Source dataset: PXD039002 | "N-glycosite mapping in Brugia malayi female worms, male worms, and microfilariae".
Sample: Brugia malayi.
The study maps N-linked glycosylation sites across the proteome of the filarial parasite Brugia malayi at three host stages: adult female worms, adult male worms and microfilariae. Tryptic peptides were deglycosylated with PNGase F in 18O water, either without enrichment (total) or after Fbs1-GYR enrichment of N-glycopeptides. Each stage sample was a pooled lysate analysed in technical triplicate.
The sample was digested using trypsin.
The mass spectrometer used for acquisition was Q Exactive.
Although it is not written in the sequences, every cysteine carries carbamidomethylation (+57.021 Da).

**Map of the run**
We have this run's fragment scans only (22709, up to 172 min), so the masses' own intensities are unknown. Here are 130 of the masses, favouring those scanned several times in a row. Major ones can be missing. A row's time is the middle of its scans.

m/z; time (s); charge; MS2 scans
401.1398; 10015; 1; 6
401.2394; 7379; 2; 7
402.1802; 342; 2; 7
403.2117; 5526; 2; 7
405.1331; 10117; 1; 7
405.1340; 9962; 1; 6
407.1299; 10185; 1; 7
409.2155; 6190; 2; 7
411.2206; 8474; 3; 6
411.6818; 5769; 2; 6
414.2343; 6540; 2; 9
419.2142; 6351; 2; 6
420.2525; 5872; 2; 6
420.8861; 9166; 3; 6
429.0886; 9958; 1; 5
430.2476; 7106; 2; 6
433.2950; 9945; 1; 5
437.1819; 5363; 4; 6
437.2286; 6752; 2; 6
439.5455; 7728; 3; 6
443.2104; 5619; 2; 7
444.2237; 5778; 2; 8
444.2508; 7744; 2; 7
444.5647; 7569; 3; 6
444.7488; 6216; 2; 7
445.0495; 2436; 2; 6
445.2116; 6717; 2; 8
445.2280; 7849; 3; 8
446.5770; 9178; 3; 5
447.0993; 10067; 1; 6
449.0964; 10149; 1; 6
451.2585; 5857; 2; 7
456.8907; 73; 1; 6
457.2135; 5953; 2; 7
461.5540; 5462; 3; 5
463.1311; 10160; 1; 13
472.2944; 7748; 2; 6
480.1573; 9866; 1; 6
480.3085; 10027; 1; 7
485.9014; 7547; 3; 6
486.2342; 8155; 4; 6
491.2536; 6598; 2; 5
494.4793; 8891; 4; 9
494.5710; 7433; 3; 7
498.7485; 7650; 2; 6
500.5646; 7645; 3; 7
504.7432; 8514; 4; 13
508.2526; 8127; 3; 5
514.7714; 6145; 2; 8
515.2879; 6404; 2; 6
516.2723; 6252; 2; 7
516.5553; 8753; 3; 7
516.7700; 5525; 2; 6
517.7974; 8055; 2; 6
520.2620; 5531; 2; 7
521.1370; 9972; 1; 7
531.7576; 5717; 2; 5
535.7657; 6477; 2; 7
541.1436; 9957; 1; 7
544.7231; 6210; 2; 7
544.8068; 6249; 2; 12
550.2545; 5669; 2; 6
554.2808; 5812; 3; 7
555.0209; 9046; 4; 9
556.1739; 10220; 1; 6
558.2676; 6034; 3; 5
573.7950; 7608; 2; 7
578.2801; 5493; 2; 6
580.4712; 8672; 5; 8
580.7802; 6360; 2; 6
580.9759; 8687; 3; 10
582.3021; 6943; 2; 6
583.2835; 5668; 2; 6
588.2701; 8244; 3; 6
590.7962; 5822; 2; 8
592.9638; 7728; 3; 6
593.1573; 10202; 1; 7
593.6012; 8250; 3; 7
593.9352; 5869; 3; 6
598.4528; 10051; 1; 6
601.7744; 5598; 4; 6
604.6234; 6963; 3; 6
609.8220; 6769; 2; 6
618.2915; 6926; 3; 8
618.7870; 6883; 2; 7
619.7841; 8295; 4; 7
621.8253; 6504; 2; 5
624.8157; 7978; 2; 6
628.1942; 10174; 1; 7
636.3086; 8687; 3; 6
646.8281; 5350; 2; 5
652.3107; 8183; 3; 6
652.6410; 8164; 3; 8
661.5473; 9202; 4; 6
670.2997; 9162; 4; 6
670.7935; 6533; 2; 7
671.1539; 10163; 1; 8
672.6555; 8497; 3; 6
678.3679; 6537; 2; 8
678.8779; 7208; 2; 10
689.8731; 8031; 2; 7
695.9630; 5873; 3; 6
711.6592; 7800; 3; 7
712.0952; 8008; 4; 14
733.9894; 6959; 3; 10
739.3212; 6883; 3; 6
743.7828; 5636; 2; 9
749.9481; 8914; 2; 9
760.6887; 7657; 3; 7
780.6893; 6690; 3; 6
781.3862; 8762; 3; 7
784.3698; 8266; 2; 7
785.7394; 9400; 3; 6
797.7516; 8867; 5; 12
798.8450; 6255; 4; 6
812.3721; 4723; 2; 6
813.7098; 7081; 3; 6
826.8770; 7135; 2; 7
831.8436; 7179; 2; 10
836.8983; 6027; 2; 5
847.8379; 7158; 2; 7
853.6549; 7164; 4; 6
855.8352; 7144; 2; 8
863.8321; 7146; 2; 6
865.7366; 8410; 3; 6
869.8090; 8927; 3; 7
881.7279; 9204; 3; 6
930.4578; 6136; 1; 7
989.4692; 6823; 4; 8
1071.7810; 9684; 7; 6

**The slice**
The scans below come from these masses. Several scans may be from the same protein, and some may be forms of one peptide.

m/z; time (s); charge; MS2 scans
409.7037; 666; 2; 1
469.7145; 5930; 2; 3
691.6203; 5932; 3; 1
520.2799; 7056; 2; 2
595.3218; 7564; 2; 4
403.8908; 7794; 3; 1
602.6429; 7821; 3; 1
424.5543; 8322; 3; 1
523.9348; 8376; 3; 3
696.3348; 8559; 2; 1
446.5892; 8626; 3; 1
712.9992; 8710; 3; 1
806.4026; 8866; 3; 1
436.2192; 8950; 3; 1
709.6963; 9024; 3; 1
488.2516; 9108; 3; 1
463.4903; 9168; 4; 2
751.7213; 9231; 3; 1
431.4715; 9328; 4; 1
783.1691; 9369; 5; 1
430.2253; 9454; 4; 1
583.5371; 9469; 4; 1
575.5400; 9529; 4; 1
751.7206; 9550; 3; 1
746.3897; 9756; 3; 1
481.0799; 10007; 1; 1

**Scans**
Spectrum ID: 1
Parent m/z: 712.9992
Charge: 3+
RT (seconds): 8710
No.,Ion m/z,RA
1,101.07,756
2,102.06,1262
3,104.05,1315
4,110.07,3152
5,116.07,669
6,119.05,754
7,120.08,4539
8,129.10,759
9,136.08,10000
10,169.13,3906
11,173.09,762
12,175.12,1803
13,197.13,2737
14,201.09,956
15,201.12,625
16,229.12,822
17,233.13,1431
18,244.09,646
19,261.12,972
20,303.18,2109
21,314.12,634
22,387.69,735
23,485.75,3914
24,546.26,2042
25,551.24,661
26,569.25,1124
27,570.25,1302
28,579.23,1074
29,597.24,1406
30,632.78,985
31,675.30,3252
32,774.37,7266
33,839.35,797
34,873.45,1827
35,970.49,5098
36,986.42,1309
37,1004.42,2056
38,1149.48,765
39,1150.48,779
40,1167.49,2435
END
Assignment: EAMQHPYFYPVVENEQR
ID confidence: 99%
From: Casein kinase II subunit alpha (bma-kin-3, A0A0K0J2Q0)
Peak annotations: 101.07 = immonium Q | 102.06 = a1+ | 104.05 = immonium M | 110.07 = immonium H | 120.08 = immonium F | 136.08 = immonium Y | 169.13 = PV-CO internal | 173.09 = a2+ | 175.12 = y1+ | 197.13 = PV internal | 201.09 = b2+ | 201.12 = VE-CO internal | 229.12 = VE internal | 233.13 = PY-CO internal | 244.09 = EN internal | 261.12 = PY internal | 303.18 = y2+ | 314.12 = b3-H2O+ | 387.69 = y6++ | 485.75 = y8++ | 546.26 = y4+ | 569.25 = a5+ | 579.23 = b5-H2O+ | 597.24 = b5+ | 632.78 = b10++ | 675.30 = y5+ | 774.37 = y6+ | 839.35 = b7-H2O+ | 873.45 = y7+ | 970.49 = y8+ | 986.42 = b8-H2O+ | 1004.42 = b8+ | 1149.48 = b9-H2O+ | 1150.48 = b9-H2O+ isotope | 1167.49 = b9+

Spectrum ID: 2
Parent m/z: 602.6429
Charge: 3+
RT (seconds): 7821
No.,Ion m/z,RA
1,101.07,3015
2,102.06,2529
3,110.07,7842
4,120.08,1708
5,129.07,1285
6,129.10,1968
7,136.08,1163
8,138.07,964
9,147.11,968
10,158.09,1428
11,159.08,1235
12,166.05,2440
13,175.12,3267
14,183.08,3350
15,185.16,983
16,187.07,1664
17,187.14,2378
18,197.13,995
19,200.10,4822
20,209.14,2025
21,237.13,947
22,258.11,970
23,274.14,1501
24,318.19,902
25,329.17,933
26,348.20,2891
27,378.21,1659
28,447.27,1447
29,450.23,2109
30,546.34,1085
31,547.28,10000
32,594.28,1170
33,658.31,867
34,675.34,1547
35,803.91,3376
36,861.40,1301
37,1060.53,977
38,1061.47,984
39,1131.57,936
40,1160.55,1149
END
Assignment: AQPLHVVAEGEQPSTSR
ID confidence: 99%
From: BMA-FLN-2, isoform a (bma-fln-2, A0A0H5S7S3)
Peak annotations: 101.07 = immonium Q | 102.06 = immonium E | 110.07 = immonium H | 158.09 = y1-NH3+ | 159.08 = EG-CO internal | 175.12 = y1+ | 183.08 = b2-NH3+ | 187.07 = EG internal | 200.10 = b2+ | 209.14 = HV-CO internal | 237.13 = HV internal | 258.11 = EQ internal | 274.14 = y5++ | 329.17 = y6-H2O++ | 348.20 = PLH internal | 447.27 = PLHV internal | 450.23 = y4+ | 546.34 = PLHVV internal | 547.28 = y5+ | 658.31 = y6-NH3+ | 675.34 = y6+ | 803.91 = y15++ | 861.40 = y8+ | 1061.47 = y10+ | 1131.57 = b11+ | 1160.55 = y11+

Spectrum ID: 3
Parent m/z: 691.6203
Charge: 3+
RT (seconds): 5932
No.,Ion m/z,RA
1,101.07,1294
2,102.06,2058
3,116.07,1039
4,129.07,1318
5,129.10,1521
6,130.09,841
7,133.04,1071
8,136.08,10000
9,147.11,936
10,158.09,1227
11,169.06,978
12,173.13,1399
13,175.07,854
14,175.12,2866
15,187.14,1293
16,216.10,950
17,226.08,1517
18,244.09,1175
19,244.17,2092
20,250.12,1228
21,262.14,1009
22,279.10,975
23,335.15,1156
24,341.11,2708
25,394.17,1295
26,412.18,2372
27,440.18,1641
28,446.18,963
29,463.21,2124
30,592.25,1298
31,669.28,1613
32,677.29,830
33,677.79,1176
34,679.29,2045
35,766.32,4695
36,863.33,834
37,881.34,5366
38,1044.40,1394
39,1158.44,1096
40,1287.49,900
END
Assignment: QGDGVETVENYDSSEQCR
ID confidence: 99%
From: BMA-CCG-1, isoform a (bma-ccg-1, A0A0K0JR01)
Peak annotations: 101.07 = a1+ | 102.06 = immonium E | 133.04 = immonium C(cam) | 136.08 = immonium Y | 158.09 = a2+ | 169.06 = b2-NH3+ | 175.07 = SS internal | 175.12 = y1+ | 216.10 = EN-CO internal | 226.08 = EN-H2O internal | 244.09 = EN internal | 279.10 = YD internal | 335.15 = y2+ | 341.11 = b4-NH3+ | 440.18 = b5-NH3+ | 446.18 = y3-NH3+ | 463.21 = y3+ | 592.25 = y4+ | 669.28 = b7-H2O+ | 679.29 = y5+ | 766.32 = y6+ | 863.33 = y7-H2O+ | 881.34 = y7+ | 1044.40 = y8+ | 1158.44 = y9+ | 1287.49 = y10+

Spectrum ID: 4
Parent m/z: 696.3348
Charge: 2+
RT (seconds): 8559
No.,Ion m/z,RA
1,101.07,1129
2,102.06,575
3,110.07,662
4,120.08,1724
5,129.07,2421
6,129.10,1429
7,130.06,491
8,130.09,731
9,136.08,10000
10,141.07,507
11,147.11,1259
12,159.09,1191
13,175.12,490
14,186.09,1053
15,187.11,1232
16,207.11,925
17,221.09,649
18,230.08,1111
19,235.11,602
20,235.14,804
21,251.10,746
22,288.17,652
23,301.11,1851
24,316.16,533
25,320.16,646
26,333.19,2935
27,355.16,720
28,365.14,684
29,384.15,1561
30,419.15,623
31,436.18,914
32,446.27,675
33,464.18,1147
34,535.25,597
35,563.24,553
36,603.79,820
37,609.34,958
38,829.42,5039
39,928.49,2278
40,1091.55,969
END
Assignment: AGGDYVGYYIWK
ID confidence: 99%
From: alpha-glucosidase (bma-atgp-1.3, A0A0H5S3T1)
Peak annotations: 101.07 = a2+ | 129.07 = b2+ | 129.10 = y1-H2O+ | 130.09 = y1-NH3+ | 136.08 = immonium Y | 147.11 = y1+ | 159.09 = immonium W | 186.09 = b3+ | 221.09 = GY internal | 230.08 = GGD internal | 301.11 = b4+ | 316.16 = y2-NH3+ | 320.16 = YVG internal | 333.19 = y2+ | 384.15 = GYY internal | 436.18 = a5+ | 446.27 = y3+ | 464.18 = b5+ | 535.25 = a6+ | 563.24 = b6+ | 603.79 = y9++ | 609.34 = y4+ | 829.42 = y6+ | 928.49 = y7+ | 1091.55 = y8+

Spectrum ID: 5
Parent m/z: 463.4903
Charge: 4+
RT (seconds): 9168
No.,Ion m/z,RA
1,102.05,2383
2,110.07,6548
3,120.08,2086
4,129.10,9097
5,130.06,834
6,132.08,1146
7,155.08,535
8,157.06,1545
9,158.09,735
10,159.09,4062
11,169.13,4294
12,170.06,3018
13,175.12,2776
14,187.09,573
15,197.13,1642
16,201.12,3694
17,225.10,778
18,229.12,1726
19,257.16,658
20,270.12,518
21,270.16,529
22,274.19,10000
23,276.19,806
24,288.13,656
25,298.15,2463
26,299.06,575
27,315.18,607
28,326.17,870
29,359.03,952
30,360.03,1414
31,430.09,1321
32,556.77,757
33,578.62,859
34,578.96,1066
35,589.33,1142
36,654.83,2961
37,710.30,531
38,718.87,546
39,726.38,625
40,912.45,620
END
Assignment: VEWKPVEAGEHSIDVR
ID confidence: 99%
From: BMA-FLN-2, isoform a (bma-fln-2, A0A0H5S7S3)
Peak annotations: 102.05 = immonium E | 110.07 = immonium H | 158.09 = y1-NH3+ | 159.09 = immonium W | 169.13 = PV-CO internal | 175.12 = y1+ | 197.13 = PV internal | 201.12 = a2+ | 225.10 = HS internal | 229.12 = b2+ | 257.16 = y2-NH3+ | 274.19 = y2+ | 315.18 = WK internal | 326.17 = PVE internal | 556.77 = y10++ | 589.33 = y5+ | 654.83 = y12++ | 718.87 = y13++ | 726.38 = y6+ | 912.45 = y8+

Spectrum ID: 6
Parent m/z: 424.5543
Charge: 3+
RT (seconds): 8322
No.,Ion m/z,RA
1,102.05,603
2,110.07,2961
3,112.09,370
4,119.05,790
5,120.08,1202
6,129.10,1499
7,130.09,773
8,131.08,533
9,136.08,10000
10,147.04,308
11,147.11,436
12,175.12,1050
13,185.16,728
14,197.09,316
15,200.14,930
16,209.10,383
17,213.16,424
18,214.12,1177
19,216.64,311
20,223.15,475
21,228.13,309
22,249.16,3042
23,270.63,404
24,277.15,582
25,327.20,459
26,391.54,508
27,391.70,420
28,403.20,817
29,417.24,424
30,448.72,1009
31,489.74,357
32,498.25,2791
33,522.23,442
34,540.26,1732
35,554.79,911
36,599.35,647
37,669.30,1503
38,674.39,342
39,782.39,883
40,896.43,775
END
Assignment: YLVNIEHNNR
ID confidence: 99%
From: BMA-FLN-2, isoform a (bma-fln-2, A0A0H5S7S3)
Peak annotations: 102.05 = immonium E | 110.07 = immonium H | 112.09 = immonium R-NH3 | 136.08 = immonium Y | 175.12 = y1+ | 185.16 = LV-CO internal | 200.14 = NI-CO internal | 213.16 = LV internal | 214.12 = VN internal | 228.13 = NI internal | 249.16 = a2+ | 270.63 = y4++ | 277.15 = b2+ | 327.20 = LVN internal | 391.70 = y6++ | 403.20 = y3+ | 448.72 = y7++ | 489.74 = y8-NH3++ | 498.25 = y8++ | 540.26 = y4+ | 554.79 = y9++ | 669.30 = y5+ | 782.39 = y6+ | 896.43 = y7+

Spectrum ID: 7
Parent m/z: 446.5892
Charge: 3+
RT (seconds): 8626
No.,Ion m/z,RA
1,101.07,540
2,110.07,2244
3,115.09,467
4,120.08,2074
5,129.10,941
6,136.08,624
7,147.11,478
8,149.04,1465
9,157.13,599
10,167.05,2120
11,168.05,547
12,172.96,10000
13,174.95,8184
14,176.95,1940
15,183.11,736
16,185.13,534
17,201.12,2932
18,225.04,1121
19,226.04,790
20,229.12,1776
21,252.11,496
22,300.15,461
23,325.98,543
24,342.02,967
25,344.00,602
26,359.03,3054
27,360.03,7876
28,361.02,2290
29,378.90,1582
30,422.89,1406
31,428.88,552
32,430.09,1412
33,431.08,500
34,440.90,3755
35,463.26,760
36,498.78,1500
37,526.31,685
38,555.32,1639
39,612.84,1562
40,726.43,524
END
Assignment: LDIAAQTVHNKK
ID confidence: 99%
From: BMA-CCG-1, isoform a (bma-ccg-1, A0A0K0JR01)
Peak annotations: 101.07 = immonium Q | 110.07 = immonium H | 129.10 = y1-H2O+ | 147.11 = y1+ | 201.12 = a2+ | 229.12 = b2+ | 463.26 = y8++ | 498.78 = y9++ | 526.31 = y4+ | 555.32 = y10++ | 612.84 = y11++ | 726.43 = y6+

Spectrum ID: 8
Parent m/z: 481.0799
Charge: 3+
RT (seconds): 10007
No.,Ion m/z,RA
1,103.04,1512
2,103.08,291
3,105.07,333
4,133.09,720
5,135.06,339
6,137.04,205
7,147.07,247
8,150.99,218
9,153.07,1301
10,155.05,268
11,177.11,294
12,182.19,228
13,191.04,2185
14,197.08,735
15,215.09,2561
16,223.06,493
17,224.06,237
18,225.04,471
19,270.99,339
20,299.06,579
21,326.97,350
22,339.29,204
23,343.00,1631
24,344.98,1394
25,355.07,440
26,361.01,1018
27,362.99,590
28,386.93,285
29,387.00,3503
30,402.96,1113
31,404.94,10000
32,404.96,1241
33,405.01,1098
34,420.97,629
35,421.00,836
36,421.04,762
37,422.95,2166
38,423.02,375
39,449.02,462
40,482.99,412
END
Assignment: no confident match

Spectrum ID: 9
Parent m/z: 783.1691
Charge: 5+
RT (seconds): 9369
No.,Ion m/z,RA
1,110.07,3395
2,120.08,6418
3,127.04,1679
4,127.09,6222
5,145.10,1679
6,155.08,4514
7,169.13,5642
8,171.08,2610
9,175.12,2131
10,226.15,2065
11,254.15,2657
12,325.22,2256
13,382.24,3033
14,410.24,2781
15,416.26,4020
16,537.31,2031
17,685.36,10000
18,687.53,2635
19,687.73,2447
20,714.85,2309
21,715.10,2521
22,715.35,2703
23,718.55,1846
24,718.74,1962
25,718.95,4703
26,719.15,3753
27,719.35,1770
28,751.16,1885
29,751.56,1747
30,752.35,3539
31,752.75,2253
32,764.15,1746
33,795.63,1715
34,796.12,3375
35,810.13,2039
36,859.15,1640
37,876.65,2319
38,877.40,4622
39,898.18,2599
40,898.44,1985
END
Assignment: none found

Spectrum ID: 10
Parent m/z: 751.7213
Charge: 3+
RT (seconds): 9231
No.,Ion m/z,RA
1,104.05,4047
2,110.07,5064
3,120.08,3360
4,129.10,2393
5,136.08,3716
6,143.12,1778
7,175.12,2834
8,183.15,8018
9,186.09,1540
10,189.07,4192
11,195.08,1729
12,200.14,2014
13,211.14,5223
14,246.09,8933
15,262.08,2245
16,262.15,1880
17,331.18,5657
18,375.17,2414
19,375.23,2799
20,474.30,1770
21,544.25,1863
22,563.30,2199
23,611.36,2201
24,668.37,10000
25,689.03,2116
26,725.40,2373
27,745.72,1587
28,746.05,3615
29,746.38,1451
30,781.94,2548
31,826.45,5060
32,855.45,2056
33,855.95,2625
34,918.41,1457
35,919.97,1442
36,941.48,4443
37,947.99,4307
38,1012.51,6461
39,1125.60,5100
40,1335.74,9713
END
Assignment: MGGLGQM[+15.9949]NIPILADTNHVISR
ID confidence: 99%
From: a variant or close relative of Peroxiredoxin 2 (tsa-2, Q17172)
Peak annotations: 104.05 = immonium M | 110.07 = immonium H | 175.12 = y1+ | 183.15 = IP-CO internal | 186.09 = GQ internal | 189.07 = b2+ | 211.14 = IP internal | 246.09 = b3+ | 262.08 = M[+15.9949]N internal | 262.15 = y2+ | 375.17 = M[+15.9949]NI internal | 375.23 = y3+ | 474.30 = y4+ | 544.25 = b6+ | 563.30 = y10++ | 611.36 = y5+ | 668.37 = y12++ | 689.03 = y19+++ | 725.40 = y6+ | 745.72 = precursor-H2O+++ | 746.05 = precursor-NH3+++ | 781.94 = y14++ | 826.45 = y7+ | 855.45 = y15++ | 855.95 = y15++ isotope | 918.41 = b9+ | 941.48 = y8+ | 947.99 = y17++ | 1012.51 = y9+ | 1125.60 = y10+ | 1335.74 = y12+

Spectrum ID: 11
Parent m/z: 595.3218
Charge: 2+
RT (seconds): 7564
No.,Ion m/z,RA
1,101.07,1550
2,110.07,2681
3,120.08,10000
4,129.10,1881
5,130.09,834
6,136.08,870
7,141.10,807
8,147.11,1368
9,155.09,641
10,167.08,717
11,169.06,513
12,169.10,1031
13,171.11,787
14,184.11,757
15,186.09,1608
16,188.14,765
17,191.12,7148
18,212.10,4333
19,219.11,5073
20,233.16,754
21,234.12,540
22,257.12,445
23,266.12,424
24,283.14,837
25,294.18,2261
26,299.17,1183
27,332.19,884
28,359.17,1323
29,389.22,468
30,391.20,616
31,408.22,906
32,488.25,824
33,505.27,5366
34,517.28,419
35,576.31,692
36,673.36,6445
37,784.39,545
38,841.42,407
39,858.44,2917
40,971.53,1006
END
Assignment: AFIGQPAPNFK
ID confidence: 99%
From: Peroxiredoxin 2 (tsa-2, Q17172)
Peak annotations: 101.07 = immonium Q | 120.08 = immonium F | 129.10 = y1-H2O+ | 130.09 = y1-NH3+ | 141.10 = PA-CO internal | 147.11 = y1+ | 169.10 = PA internal | 171.11 = IG internal | 184.11 = PN-CO internal | 186.09 = GQ internal | 191.12 = a2+ | 212.10 = PN internal | 219.11 = b2+ | 283.14 = GQP internal | 294.18 = y2+ | 299.17 = IGQ internal | 332.19 = b3+ | 359.17 = PNF internal | 389.22 = b4+ | 391.20 = y3-NH3+ | 408.22 = y3+ | 488.25 = y4-NH3+ | 505.27 = y4+ | 517.28 = b5+ | 576.31 = y5+ | 673.36 = y6+ | 784.39 = y7-NH3+ | 841.42 = y8-NH3+ | 858.44 = y8+ | 971.53 = y9+

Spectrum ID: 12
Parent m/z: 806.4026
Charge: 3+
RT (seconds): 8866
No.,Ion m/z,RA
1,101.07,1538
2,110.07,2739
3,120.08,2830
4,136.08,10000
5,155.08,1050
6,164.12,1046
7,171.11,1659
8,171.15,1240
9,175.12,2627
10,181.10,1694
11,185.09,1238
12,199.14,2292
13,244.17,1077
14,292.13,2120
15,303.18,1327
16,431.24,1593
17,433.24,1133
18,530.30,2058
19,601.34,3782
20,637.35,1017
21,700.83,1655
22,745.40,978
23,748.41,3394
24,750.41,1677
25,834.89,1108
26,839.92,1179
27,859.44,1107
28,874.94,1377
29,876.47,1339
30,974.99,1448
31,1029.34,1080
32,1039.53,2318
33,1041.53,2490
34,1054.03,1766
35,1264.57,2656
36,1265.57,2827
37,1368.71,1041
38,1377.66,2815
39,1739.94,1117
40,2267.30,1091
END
Assignment: VVVNDHLADEDGIYQFAVQQR at M+1
ID confidence: 99%
From: BMA-FLN-2, isoform a (bma-fln-2, A0A0H5S7S3)
Peak annotations: 101.07 = immonium Q | 110.07 = immonium H | 120.08 = immonium F | 136.08 = immonium Y | 171.11 = GI internal | 171.15 = a2+ | 175.12 = y1+ | 199.14 = b2+ | 292.13 = YQ internal | 303.18 = y2+ | 431.24 = y3+ | 530.30 = y4+ | 601.34 = y5+ | 748.41 = y6+ | 834.89 = b15++ | 859.44 = y7-NH3+ | 876.47 = y7+ | 1039.53 = y8+ | 1264.57 = b12+ | 1265.57 = b12+ isotope | 1377.66 = b13+

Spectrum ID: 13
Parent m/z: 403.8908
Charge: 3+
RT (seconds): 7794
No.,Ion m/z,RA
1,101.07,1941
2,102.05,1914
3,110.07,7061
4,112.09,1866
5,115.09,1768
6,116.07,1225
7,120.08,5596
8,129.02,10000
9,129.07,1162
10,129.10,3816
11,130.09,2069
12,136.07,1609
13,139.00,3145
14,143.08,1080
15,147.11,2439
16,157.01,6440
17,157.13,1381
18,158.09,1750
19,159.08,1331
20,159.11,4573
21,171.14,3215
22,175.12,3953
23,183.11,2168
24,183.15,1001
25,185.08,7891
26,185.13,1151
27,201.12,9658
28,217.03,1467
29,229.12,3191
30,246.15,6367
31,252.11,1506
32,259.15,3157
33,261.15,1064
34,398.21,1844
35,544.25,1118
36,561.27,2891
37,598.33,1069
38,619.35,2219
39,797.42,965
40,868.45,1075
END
Compared with scan 7, the neutral mass is about 128.10 Da lighter. The peaks in common include that scan's b2+ and y1+. Shifted by that mass: that scan's y4+ to 398.21 (y3+ here), y6+ to 598.33 (y5+ here).
Assignment: LDIAAQTVHNK
ID confidence: 99%
From: BMA-CCG-1, isoform a (bma-ccg-1, A0A0K0JR01)
Peak annotations: 101.07 = immonium Q | 110.07 = immonium H | 129.10 = y1-H2O+ | 130.09 = y1-NH3+ | 147.11 = y1+ | 201.12 = a2+ | 229.12 = b2+ | 261.15 = y2+ | 398.21 = y3+ | 598.33 = y5+ | 797.42 = y7+ | 868.45 = y8+

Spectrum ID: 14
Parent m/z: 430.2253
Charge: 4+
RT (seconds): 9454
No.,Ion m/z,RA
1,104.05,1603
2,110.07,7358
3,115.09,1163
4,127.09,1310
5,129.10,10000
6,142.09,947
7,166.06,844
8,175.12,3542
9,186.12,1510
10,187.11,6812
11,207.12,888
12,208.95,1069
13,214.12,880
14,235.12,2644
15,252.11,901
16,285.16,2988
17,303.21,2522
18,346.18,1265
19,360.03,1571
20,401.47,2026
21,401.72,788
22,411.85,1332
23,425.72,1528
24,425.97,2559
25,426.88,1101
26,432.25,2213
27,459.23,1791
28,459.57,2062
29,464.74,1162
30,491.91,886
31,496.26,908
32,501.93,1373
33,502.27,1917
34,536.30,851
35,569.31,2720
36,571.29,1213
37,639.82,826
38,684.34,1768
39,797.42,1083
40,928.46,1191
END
Assignment: DVKPHNVMIDHEKR
ID confidence: 99%
From: Casein kinase II subunit alpha (bma-kin-3, A0A0K0J2Q0)
Peak annotations: 104.05 = immonium M | 110.07 = immonium H | 175.12 = y1+ | 186.12 = NV-CO internal | 187.11 = a2+ | 207.12 = PH-CO internal | 214.12 = NV internal | 235.12 = PH internal | 252.11 = HN internal | 285.16 = y4++ | 303.21 = y2+ | 346.18 = b6++ | 401.47 = y13++++ | 401.72 = y13++++ isotope | 425.72 = precursor-H2O++++ | 425.97 = precursor-NH3++++ | 426.88 = y10+++ | 432.25 = y3+ | 459.23 = y11+++ | 459.57 = y11+++ isotope | 464.74 = y7++ | 501.93 = y12+++ | 502.27 = y12+++ isotope | 569.31 = y4+ | 571.29 = y9++ | 639.82 = y10++ | 684.34 = y5+ | 797.42 = y6+ | 928.46 = y7+

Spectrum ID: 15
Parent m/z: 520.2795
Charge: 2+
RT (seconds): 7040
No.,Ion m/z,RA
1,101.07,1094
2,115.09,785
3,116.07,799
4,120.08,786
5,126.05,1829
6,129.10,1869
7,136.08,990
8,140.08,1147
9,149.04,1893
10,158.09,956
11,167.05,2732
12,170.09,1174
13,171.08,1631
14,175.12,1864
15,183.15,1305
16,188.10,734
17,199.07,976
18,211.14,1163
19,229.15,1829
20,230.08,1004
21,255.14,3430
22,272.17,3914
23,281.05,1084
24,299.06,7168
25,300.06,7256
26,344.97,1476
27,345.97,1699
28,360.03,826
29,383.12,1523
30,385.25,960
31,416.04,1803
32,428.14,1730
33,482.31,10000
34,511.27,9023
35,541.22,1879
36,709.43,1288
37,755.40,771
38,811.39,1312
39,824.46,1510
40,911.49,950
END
Assignment: QSDNLPLPR
ID confidence: 99%
From: Bm356 (Bm356, A0A0K0JAT5)
Peak annotations: 101.07 = a1+ | 158.09 = y1-NH3+ | 175.12 = y1+ | 183.15 = LP-CO internal | 188.10 = a2+ | 199.07 = b2-NH3+ | 211.14 = LP internal | 230.08 = DN internal | 255.14 = y2-NH3+ | 272.17 = y2+ | 385.25 = y3+ | 428.14 = b4-NH3+ | 482.31 = y4+ | 511.27 = precursor-H2O++ | 541.22 = b5-NH3+ | 709.43 = y6+ | 824.46 = y7+ | 911.49 = y8+

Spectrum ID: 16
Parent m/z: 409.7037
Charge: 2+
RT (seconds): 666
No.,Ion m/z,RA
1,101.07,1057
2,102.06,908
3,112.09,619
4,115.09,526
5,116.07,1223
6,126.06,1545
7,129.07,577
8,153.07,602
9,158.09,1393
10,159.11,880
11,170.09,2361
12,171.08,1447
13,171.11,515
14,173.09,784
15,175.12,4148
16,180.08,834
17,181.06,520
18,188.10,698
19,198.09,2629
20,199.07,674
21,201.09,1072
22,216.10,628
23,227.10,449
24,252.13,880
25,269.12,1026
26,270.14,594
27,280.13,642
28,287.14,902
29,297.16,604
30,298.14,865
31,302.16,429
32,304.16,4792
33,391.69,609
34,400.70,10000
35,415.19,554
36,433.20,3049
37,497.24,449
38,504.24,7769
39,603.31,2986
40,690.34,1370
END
Assignment: QSVAEER
ID confidence: 99%
From: Ribosomal protein L15 (bma-rpl-15, A0A0J9Y8G1)
Peak annotations: 101.07 = a1+ | 102.06 = immonium E | 112.09 = immonium R-NH3 | 158.09 = y1-NH3+ | 171.11 = VA internal | 173.09 = AE-CO internal | 175.12 = y1+ | 188.10 = a2+ | 198.09 = b2-H2O+ | 199.07 = b2-NH3+ | 201.09 = AE internal | 216.10 = b2+ | 287.14 = y2-NH3+ | 297.16 = b3-H2O+ | 298.14 = b3-NH3+ | 302.16 = y5++ | 304.16 = y2+ | 400.70 = precursor-H2O++ | 415.19 = y3-H2O+ | 433.20 = y3+ | 497.24 = b5-H2O+ | 504.24 = y4+ | 603.31 = y5+ | 690.34 = y6+

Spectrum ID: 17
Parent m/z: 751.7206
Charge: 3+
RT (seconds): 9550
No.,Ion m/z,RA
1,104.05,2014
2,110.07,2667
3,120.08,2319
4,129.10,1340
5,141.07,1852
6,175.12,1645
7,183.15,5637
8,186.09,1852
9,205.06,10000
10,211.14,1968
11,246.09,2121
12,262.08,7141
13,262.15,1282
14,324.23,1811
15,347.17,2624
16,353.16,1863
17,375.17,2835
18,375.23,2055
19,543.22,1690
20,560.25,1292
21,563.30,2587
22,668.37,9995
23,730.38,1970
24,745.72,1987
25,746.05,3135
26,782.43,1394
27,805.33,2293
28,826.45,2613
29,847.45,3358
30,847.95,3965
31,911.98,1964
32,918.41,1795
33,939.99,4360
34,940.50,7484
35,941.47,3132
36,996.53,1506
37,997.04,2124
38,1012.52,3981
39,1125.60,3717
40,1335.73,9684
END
The same precursor as scan 10, but 5 min later. A modification may sit on another residue here, which would move the fragments between the two sites. The peaks in common include that scan's y3+, y7+, y8+, y9+, y10+, y10++, y12+ and y12++.
Assignment: M[+15.9949]GGLGQMNIPILADTNHVISR
ID confidence: 99%
From: a variant or close relative of Peroxiredoxin 2 (tsa-2, Q17172)
Peak annotations: 104.05 = immonium M | 110.07 = immonium H | 141.07 = b2-CH4SO+ | 175.12 = y1+ | 183.15 = IP-CO internal | 186.09 = GQ internal | 205.06 = b2+ | 211.14 = IP internal | 246.09 = MN internal | 262.08 = b3+ | 262.15 = y2+ | 324.23 = IPI internal | 347.17 = a4+ | 353.16 = TNH internal | 375.17 = b4+ | 375.23 = y3+ | 543.22 = b6-NH3+ | 560.25 = b6+ | 563.30 = y10++ | 668.37 = y12++ | 730.38 = precursor-CH4SO+++ | 745.72 = precursor-H2O+++ | 746.05 = precursor-NH3+++ | 805.33 = b8+ | 826.45 = y7+ | 847.45 = y15++ | 847.95 = y15++ isotope | 918.41 = b9+ | 939.99 = y17++ | 940.50 = y17++ isotope | 941.47 = y8+ | 996.53 = y18++ | 997.04 = y18++ isotope | 1012.52 = y9+ | 1125.60 = y10+ | 1335.73 = y12+

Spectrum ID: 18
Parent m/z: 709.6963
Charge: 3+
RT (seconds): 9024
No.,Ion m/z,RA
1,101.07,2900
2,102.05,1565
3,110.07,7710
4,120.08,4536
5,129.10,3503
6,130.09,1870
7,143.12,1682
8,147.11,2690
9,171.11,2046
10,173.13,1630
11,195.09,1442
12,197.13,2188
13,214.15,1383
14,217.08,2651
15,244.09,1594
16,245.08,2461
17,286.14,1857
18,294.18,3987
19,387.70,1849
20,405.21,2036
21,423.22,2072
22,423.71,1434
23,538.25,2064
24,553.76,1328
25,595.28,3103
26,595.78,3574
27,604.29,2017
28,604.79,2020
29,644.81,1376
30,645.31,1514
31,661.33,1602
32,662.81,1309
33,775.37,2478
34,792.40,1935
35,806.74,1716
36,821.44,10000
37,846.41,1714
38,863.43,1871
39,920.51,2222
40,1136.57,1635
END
Assignment: QLIHGENAQDTVIGIDEFK
ID confidence: 99%
From: BMA-NKCC-1 (Bma-nkcc-1, A0A1I9GEI1)
Peak annotations: 101.07 = a1+ | 102.05 = immonium E | 110.07 = immonium H | 120.08 = immonium F | 129.10 = y1-H2O+ | 130.09 = y1-NH3+ | 143.12 = IG-CO internal | 147.11 = y1+ | 171.11 = IG internal | 195.09 = HG internal | 214.15 = a2+ | 217.08 = DT internal | 244.09 = EN internal | 245.08 = DE internal | 286.14 = GID internal | 294.18 = y2+ | 387.70 = b7-H2O++ | 405.21 = y3-H2O+ | 423.22 = y3+ | 423.71 = b8-NH3++ | 538.25 = y4+ | 553.76 = b10++ | 595.28 = b11-H2O++ | 595.78 = b11-H2O++ isotope | 604.29 = b11++ | 604.79 = b11++ isotope | 644.81 = b12-H2O++ | 645.31 = b12-NH3++ | 661.33 = b6-NH3+ | 775.37 = b7-NH3+ | 792.40 = b7+ | 821.44 = y7+ | 846.41 = b8-NH3+ | 863.43 = b8+ | 920.51 = y8+ | 1136.57 = y10+

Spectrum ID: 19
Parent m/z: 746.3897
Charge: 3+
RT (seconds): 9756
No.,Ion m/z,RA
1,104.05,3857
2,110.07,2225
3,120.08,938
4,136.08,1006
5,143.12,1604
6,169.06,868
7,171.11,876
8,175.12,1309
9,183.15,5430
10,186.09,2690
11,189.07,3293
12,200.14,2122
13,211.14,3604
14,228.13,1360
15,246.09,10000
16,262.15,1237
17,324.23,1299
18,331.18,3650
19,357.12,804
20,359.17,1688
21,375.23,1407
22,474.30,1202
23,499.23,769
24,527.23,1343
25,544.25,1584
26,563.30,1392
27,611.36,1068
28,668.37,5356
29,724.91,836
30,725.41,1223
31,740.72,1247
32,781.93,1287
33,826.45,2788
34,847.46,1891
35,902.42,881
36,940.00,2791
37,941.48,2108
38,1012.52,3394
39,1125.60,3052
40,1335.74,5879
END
Compared with scan 17, the neutral mass is about 15.99 Da lighter. The peaks in common include scan 17's y8+, y9+, y10+, y10++, y12+, y12++, y15++ and y17++. Moved by the same mass: scan 17's b2+ to 189.07, b3+ to 246.09, b4+ to 359.17, b6+ to 544.25, b9+ to 902.42.
Assignment: MGGLGQMNIPILADTNHVISR
ID confidence: 99%
From: a variant or close relative of Peroxiredoxin 2 (tsa-2, Q17172)
Peak annotations: 104.05 = immonium M | 110.07 = immonium H | 143.12 = GL-CO internal | 171.11 = GL internal | 175.12 = y1+ | 183.15 = IP-CO internal | 186.09 = GQ internal | 189.07 = b2+ | 200.14 = NI-CO internal | 211.14 = IP internal | 228.13 = NI internal | 246.09 = b3+ | 262.15 = y2+ | 324.23 = IPI internal | 331.18 = a4+ | 359.17 = b4+ | 375.23 = y3+ | 474.30 = y4+ | 527.23 = b6-NH3+ | 544.25 = b6+ | 563.30 = y10++ | 611.36 = y5+ | 668.37 = y12++ | 724.91 = y13++ | 725.41 = y6+ | 740.72 = precursor-NH3+++ | 781.93 = y14++ | 826.45 = y7+ | 847.46 = y15++ | 902.42 = b9+ | 940.00 = y17++ | 941.48 = y8+ | 1012.52 = y9+ | 1125.60 = y10+ | 1335.74 = y12+

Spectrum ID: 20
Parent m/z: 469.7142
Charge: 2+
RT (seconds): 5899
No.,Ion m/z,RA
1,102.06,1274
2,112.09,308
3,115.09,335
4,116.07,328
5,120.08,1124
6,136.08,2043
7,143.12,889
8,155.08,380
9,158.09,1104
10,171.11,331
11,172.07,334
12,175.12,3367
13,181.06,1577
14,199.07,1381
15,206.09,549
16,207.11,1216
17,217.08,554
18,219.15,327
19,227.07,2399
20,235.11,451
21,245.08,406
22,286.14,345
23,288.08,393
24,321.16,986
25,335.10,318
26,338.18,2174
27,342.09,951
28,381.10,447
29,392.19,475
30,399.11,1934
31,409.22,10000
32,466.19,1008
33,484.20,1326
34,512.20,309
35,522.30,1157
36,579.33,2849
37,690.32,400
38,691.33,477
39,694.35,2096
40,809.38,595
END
Assignment: EDDGIAYR
ID confidence: 99%
From: Peroxiredoxin 2 (tsa-2, Q17172)
Peak annotations: 102.06 = a1+ | 112.09 = immonium R-NH3 | 136.08 = immonium Y | 143.12 = GI-CO internal | 158.09 = y1-NH3+ | 171.11 = GI internal | 175.12 = y1+ | 207.11 = AY-CO internal | 217.08 = a2+ | 227.07 = b2-H2O+ | 235.11 = AY internal | 245.08 = b2+ | 286.14 = DGI internal | 288.08 = DDG internal | 321.16 = y2-NH3+ | 338.18 = y2+ | 342.09 = b3-H2O+ | 392.19 = y3-NH3+ | 399.11 = b4-H2O+ | 409.22 = y3+ | 512.20 = b5-H2O+ | 522.30 = y4+ | 579.33 = y5+ | 694.35 = y6+ | 809.38 = y7+

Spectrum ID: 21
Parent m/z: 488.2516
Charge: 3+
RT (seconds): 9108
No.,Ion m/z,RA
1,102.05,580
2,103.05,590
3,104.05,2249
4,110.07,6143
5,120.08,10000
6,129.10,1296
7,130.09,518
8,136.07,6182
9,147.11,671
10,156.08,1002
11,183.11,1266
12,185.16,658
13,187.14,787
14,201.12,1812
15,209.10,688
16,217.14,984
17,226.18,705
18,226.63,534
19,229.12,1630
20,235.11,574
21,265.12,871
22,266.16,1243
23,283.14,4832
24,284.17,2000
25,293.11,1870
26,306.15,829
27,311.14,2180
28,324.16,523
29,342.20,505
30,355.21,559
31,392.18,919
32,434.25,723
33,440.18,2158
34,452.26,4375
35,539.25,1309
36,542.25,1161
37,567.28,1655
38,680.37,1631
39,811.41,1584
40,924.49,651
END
Assignment: FYEVIMIDPAHK
ID confidence: 99%
From: Ribosomal protein L15 (bma-rpl-15, A0A0J9Y8G1)
Peak annotations: 102.05 = immonium E | 104.05 = immonium M | 110.07 = immonium H | 120.08 = immonium F | 129.10 = y1-H2O+ | 130.09 = y1-NH3+ | 136.07 = immonium Y | 147.11 = y1+ | 201.12 = EV-CO internal | 209.10 = AH internal | 226.63 = y4++ | 229.12 = EV internal | 265.12 = YE-CO internal | 266.16 = y2-H2O+ | 283.14 = a2+ | 284.17 = y2+ | 293.11 = YE internal | 306.15 = PAH internal | 311.14 = b2+ | 342.20 = EVI internal | 355.21 = y3+ | 392.18 = YEV internal | 434.25 = y4-H2O+ | 440.18 = b3+ | 452.26 = y4+ | 539.25 = b4+ | 567.28 = y5+ | 680.37 = y6+ | 811.41 = y7+ | 924.49 = y8+

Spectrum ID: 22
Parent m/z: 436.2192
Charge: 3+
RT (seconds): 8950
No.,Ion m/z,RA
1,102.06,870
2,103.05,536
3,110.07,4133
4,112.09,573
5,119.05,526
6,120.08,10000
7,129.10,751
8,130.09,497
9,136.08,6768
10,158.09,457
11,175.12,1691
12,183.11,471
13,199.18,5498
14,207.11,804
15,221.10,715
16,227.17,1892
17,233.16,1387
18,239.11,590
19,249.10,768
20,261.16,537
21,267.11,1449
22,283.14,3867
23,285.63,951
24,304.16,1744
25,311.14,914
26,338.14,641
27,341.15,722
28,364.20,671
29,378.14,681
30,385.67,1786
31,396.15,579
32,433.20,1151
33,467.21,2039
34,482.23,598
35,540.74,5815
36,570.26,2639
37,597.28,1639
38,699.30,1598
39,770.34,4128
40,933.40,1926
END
Assignment: LLFYAEHEER
ID confidence: 99%
From: Spondin-1 (Bma-spon-1, A0A4E9FFJ7)
Peak annotations: 102.06 = immonium E | 110.07 = immonium H | 112.09 = immonium R-NH3 | 120.08 = immonium F | 136.08 = immonium Y | 158.09 = y1-NH3+ | 175.12 = y1+ | 199.18 = a2+ | 227.17 = b2+ | 233.16 = LF-CO internal | 239.11 = EH-CO internal | 249.10 = EH-H2O internal | 261.16 = LF internal | 267.11 = EH internal | 283.14 = FY-CO internal | 285.63 = y4++ | 304.16 = y2+ | 311.14 = FY internal | 338.14 = AEH internal | 341.15 = y5-H2O++ | 378.14 = EHE-H2O internal | 385.67 = y6++ | 396.15 = EHE internal | 433.20 = y3+ | 467.21 = y7++ | 540.74 = y8++ | 570.26 = y4+ | 597.28 = y9++ | 699.30 = y5+ | 770.34 = y6+ | 933.40 = y7+

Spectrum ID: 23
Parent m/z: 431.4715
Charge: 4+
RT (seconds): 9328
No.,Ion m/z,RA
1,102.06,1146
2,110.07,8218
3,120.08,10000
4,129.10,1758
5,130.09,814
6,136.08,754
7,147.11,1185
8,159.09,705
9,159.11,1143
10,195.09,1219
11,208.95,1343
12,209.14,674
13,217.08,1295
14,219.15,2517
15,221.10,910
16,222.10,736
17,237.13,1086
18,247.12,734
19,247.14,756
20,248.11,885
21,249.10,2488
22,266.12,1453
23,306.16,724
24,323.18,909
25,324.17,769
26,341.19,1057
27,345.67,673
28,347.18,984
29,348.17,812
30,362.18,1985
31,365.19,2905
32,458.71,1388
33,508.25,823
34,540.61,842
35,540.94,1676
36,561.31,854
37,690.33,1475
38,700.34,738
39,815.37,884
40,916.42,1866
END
Assignment: TSVHVLWHAPETSEK at M+2
ID confidence: 45%
From: Spondin-1 (Bma-spon-1, A0A4E9FFJ7), if the peptide is right
Peak annotations: 102.06 = immonium E | 110.07 = immonium H | 129.10 = y1-H2O+ | 130.09 = y1-NH3+ | 147.11 = y1+ | 159.09 = immonium W | 306.16 = HAP internal | 324.17 = SVH internal | 345.67 = y6++ | 540.61 = y14+++ | 540.94 = y14+++ isotope | 690.33 = y6+

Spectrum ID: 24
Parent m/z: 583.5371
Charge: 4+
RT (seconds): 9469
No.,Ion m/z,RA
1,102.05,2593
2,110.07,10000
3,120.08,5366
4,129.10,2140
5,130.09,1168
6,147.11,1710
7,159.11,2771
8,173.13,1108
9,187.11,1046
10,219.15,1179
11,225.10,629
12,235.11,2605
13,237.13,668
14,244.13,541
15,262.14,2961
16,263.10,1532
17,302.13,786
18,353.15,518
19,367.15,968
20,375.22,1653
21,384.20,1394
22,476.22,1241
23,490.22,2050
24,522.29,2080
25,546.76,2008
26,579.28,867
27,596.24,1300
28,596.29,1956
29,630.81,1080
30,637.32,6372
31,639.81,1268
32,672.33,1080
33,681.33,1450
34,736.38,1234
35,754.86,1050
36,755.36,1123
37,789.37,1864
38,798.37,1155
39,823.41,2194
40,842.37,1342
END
Assignment: FVHSENQHLVSTESVDFLDK
ID confidence: 99%
From: Casein kinase II subunit alpha (bma-kin-3, A0A0K0J2Q0)
Peak annotations: 102.05 = immonium E | 110.07 = immonium H | 120.08 = immonium F | 129.10 = y1-H2O+ | 130.09 = y1-NH3+ | 147.11 = y1+ | 159.11 = VS-CO internal | 187.11 = VS internal | 219.15 = a2+ | 225.10 = HS internal | 235.11 = DF-CO internal | 237.13 = VH internal | 244.13 = y2-H2O+ | 262.14 = y2+ | 263.10 = DF internal | 302.13 = SVD internal | 375.22 = y3+ | 384.20 = b3+ | 490.22 = b8++ | 522.29 = y4+ | 546.76 = b9++ | 579.28 = precursor-NH3++++ | 596.29 = b10++ | 630.81 = b11-H2O++ | 637.32 = y5+ | 639.81 = b11++ | 681.33 = b12-H2O++ | 736.38 = y6+ | 754.86 = b13++ | 755.36 = b13++ isotope | 789.37 = b14-H2O++ | 798.37 = b14++ | 823.41 = y7+ | 842.37 = b7+

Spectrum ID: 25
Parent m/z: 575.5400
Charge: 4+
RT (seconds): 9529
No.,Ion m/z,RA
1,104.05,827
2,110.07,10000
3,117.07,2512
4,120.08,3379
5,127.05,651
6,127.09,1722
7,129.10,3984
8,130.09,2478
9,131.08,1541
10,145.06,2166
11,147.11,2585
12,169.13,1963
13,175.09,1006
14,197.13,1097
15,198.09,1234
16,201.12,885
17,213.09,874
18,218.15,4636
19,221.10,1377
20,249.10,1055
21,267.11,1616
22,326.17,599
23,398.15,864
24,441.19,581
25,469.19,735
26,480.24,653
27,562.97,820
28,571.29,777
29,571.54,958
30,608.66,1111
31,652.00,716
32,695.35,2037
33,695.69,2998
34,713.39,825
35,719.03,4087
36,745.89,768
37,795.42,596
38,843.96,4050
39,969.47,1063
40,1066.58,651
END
Assignment: GSAMEHPVEVDRPTSIIFDAK
ID confidence: 90%
From: BMA-FLN-2, isoform a (bma-fln-2, A0A0H5S7S3)
Peak annotations: 104.05 = immonium M | 110.07 = immonium H | 117.07 = a2+ | 120.08 = immonium F | 127.05 = b2-H2O+ | 129.10 = y1-H2O+ | 130.09 = y1-NH3+ | 145.06 = b2+ | 147.11 = y1+ | 169.13 = PV-CO internal | 197.13 = PV internal | 198.09 = b3-H2O+ | 201.12 = y2-NH3+ | 218.15 = y2+ | 249.10 = EH-H2O internal | 267.11 = EH internal | 326.17 = PVE internal | 398.15 = MEH internal | 469.19 = AMEH internal | 480.24 = y4+ | 562.97 = y15+++ | 571.29 = precursor-NH3++++ | 571.54 = precursor-NH3++++ isotope | 608.66 = y16+++ | 695.35 = y18+++ | 695.69 = y18+++ isotope | 719.03 = y19+++ | 745.89 = y13++ | 843.96 = y15++

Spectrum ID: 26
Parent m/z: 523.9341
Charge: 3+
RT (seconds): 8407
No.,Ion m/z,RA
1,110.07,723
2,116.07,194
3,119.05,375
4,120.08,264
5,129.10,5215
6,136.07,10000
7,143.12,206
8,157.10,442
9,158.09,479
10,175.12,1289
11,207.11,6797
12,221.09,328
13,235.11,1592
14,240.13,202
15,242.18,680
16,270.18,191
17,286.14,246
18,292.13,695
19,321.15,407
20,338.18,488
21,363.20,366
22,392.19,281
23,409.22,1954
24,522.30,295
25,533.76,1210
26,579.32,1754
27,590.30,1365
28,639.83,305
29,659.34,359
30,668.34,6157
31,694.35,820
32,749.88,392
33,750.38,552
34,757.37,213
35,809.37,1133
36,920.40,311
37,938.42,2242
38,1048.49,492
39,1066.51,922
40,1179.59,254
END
Against scan 20, this peptide measures about 631.37 Da heavier. The peaks in common include that scan's y1+, y2+, y3+, y4+, y5+, y6+ and y7+.
Assignment: AYGVLKEDDGIAYR
ID confidence: 99%
From: Peroxiredoxin 2 (tsa-2, Q17172)
Peak annotations: 129.10 = GV-CO internal | 136.07 = immonium Y | 157.10 = GV internal | 158.09 = y1-NH3+ | 175.12 = y1+ | 207.11 = a2+ | 221.09 = YG internal | 235.11 = b2+ | 242.18 = LK internal | 270.18 = GVL internal | 286.14 = DGI internal | 292.13 = b3+ | 321.15 = y2-NH3+ | 338.18 = y2+ | 392.19 = y3-NH3+ | 409.22 = y3+ | 522.30 = y4+ | 533.76 = y9++ | 579.32 = y5+ | 590.30 = y10++ | 639.83 = y11++ | 659.34 = y12-H2O++ | 668.34 = y12++ | 694.35 = y6+ | 749.88 = y13++ | 750.38 = y13++ isotope | 809.37 = y7+ | 920.40 = y8-H2O+ | 938.42 = y8+ | 1048.49 = b10+ | 1066.51 = y9+ | 1179.59 = y10+

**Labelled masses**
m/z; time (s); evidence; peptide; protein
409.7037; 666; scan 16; QSVAEER; bma-rpl-15
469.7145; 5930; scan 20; EDDGIAYR; tsa-2
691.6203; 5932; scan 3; QGDGVETVENYDSSEQCR; bma-ccg-1
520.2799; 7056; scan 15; QSDNLPLPR; Bm356
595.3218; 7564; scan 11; AFIGQPAPNFK; tsa-2
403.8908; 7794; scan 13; LDIAAQTVHNK; bma-ccg-1
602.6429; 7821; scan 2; AQPLHVVAEGEQPSTSR; bma-fln-2
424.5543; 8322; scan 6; YLVNIEHNNR; bma-fln-2
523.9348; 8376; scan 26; AYGVLKEDDGIAYR; tsa-2
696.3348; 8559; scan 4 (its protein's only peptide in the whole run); AGGDYVGYYIWK; bma-atgp-1.3 (rests on one peptide)
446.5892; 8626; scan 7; LDIAAQTVHNKK; bma-ccg-1
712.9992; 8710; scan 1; EAMQHPYFYPVVENEQR; bma-kin-3
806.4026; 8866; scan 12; VVVNDHLADEDGIYQFAVQQR at M+1; bma-fln-2
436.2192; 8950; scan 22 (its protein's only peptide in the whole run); LLFYAEHEER; Bma-spon-1 (rests on one peptide)
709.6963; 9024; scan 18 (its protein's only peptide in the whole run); QLIHGENAQDTVIGIDEFK; Bma-nkcc-1 (rests on one peptide)
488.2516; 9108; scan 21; FYEVIMIDPAHK; bma-rpl-15
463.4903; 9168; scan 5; VEWKPVEAGEHSIDVR; bma-fln-2
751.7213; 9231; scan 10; MGGLGQM[+15.9949]NIPILADTNHVISR; a variant or close relative of tsa-2
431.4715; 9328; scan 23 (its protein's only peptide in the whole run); TSVHVLWHAPETSEK at M+2 (only a guess); Bma-spon-1, if the peptide is right (rests on one peptide)
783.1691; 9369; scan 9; not assigned; -
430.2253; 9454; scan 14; DVKPHNVMIDHEKR; bma-kin-3
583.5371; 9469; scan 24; FVHSENQHLVSTESVDFLDK; bma-kin-3
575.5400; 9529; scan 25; GSAMEHPVEVDRPTSIIFDAK; bma-fln-2
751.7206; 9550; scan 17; M[+15.9949]GGLGQMNIPILADTNHVISR; a variant or close relative of tsa-2
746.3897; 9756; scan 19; MGGLGQMNIPILADTNHVISR; a variant or close relative of tsa-2
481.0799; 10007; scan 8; not assigned; -

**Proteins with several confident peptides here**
- Scans 1, 14 and 24: 3 peptides of Casein kinase II subunit alpha (bma-kin-3, A0A0K0J2Q0). These scans cover residues 167-180, 295-314 and 328-344 of its 389 residues.
- Scans 2, 5, 6, 12 and 25: 5 peptides of BMA-FLN-2, isoform a (bma-fln-2, A0A0H5S7S3). These scans cover residues 249-264, 2401-2421, 2463-2472, 2489-2509 and 2575-2591 of its 3006 residues.
- Scans 3, 7 and 13: 3 peptides of BMA-CCG-1, isoform a (bma-ccg-1, A0A0K0JR01). These scans cover residues 64-93 of its 234 residues.
- Scans 10, 11, 17, 19, 20 and 26: 4 peptides of Peroxiredoxin 2 (tsa-2, Q17172) or of its close relatives.
- Scans 16 and 21: 2 peptides of Ribosomal protein L15 (bma-rpl-15, A0A0J9Y8G1). These scans cover residues 99-105 and 129-140 of its 204 residues.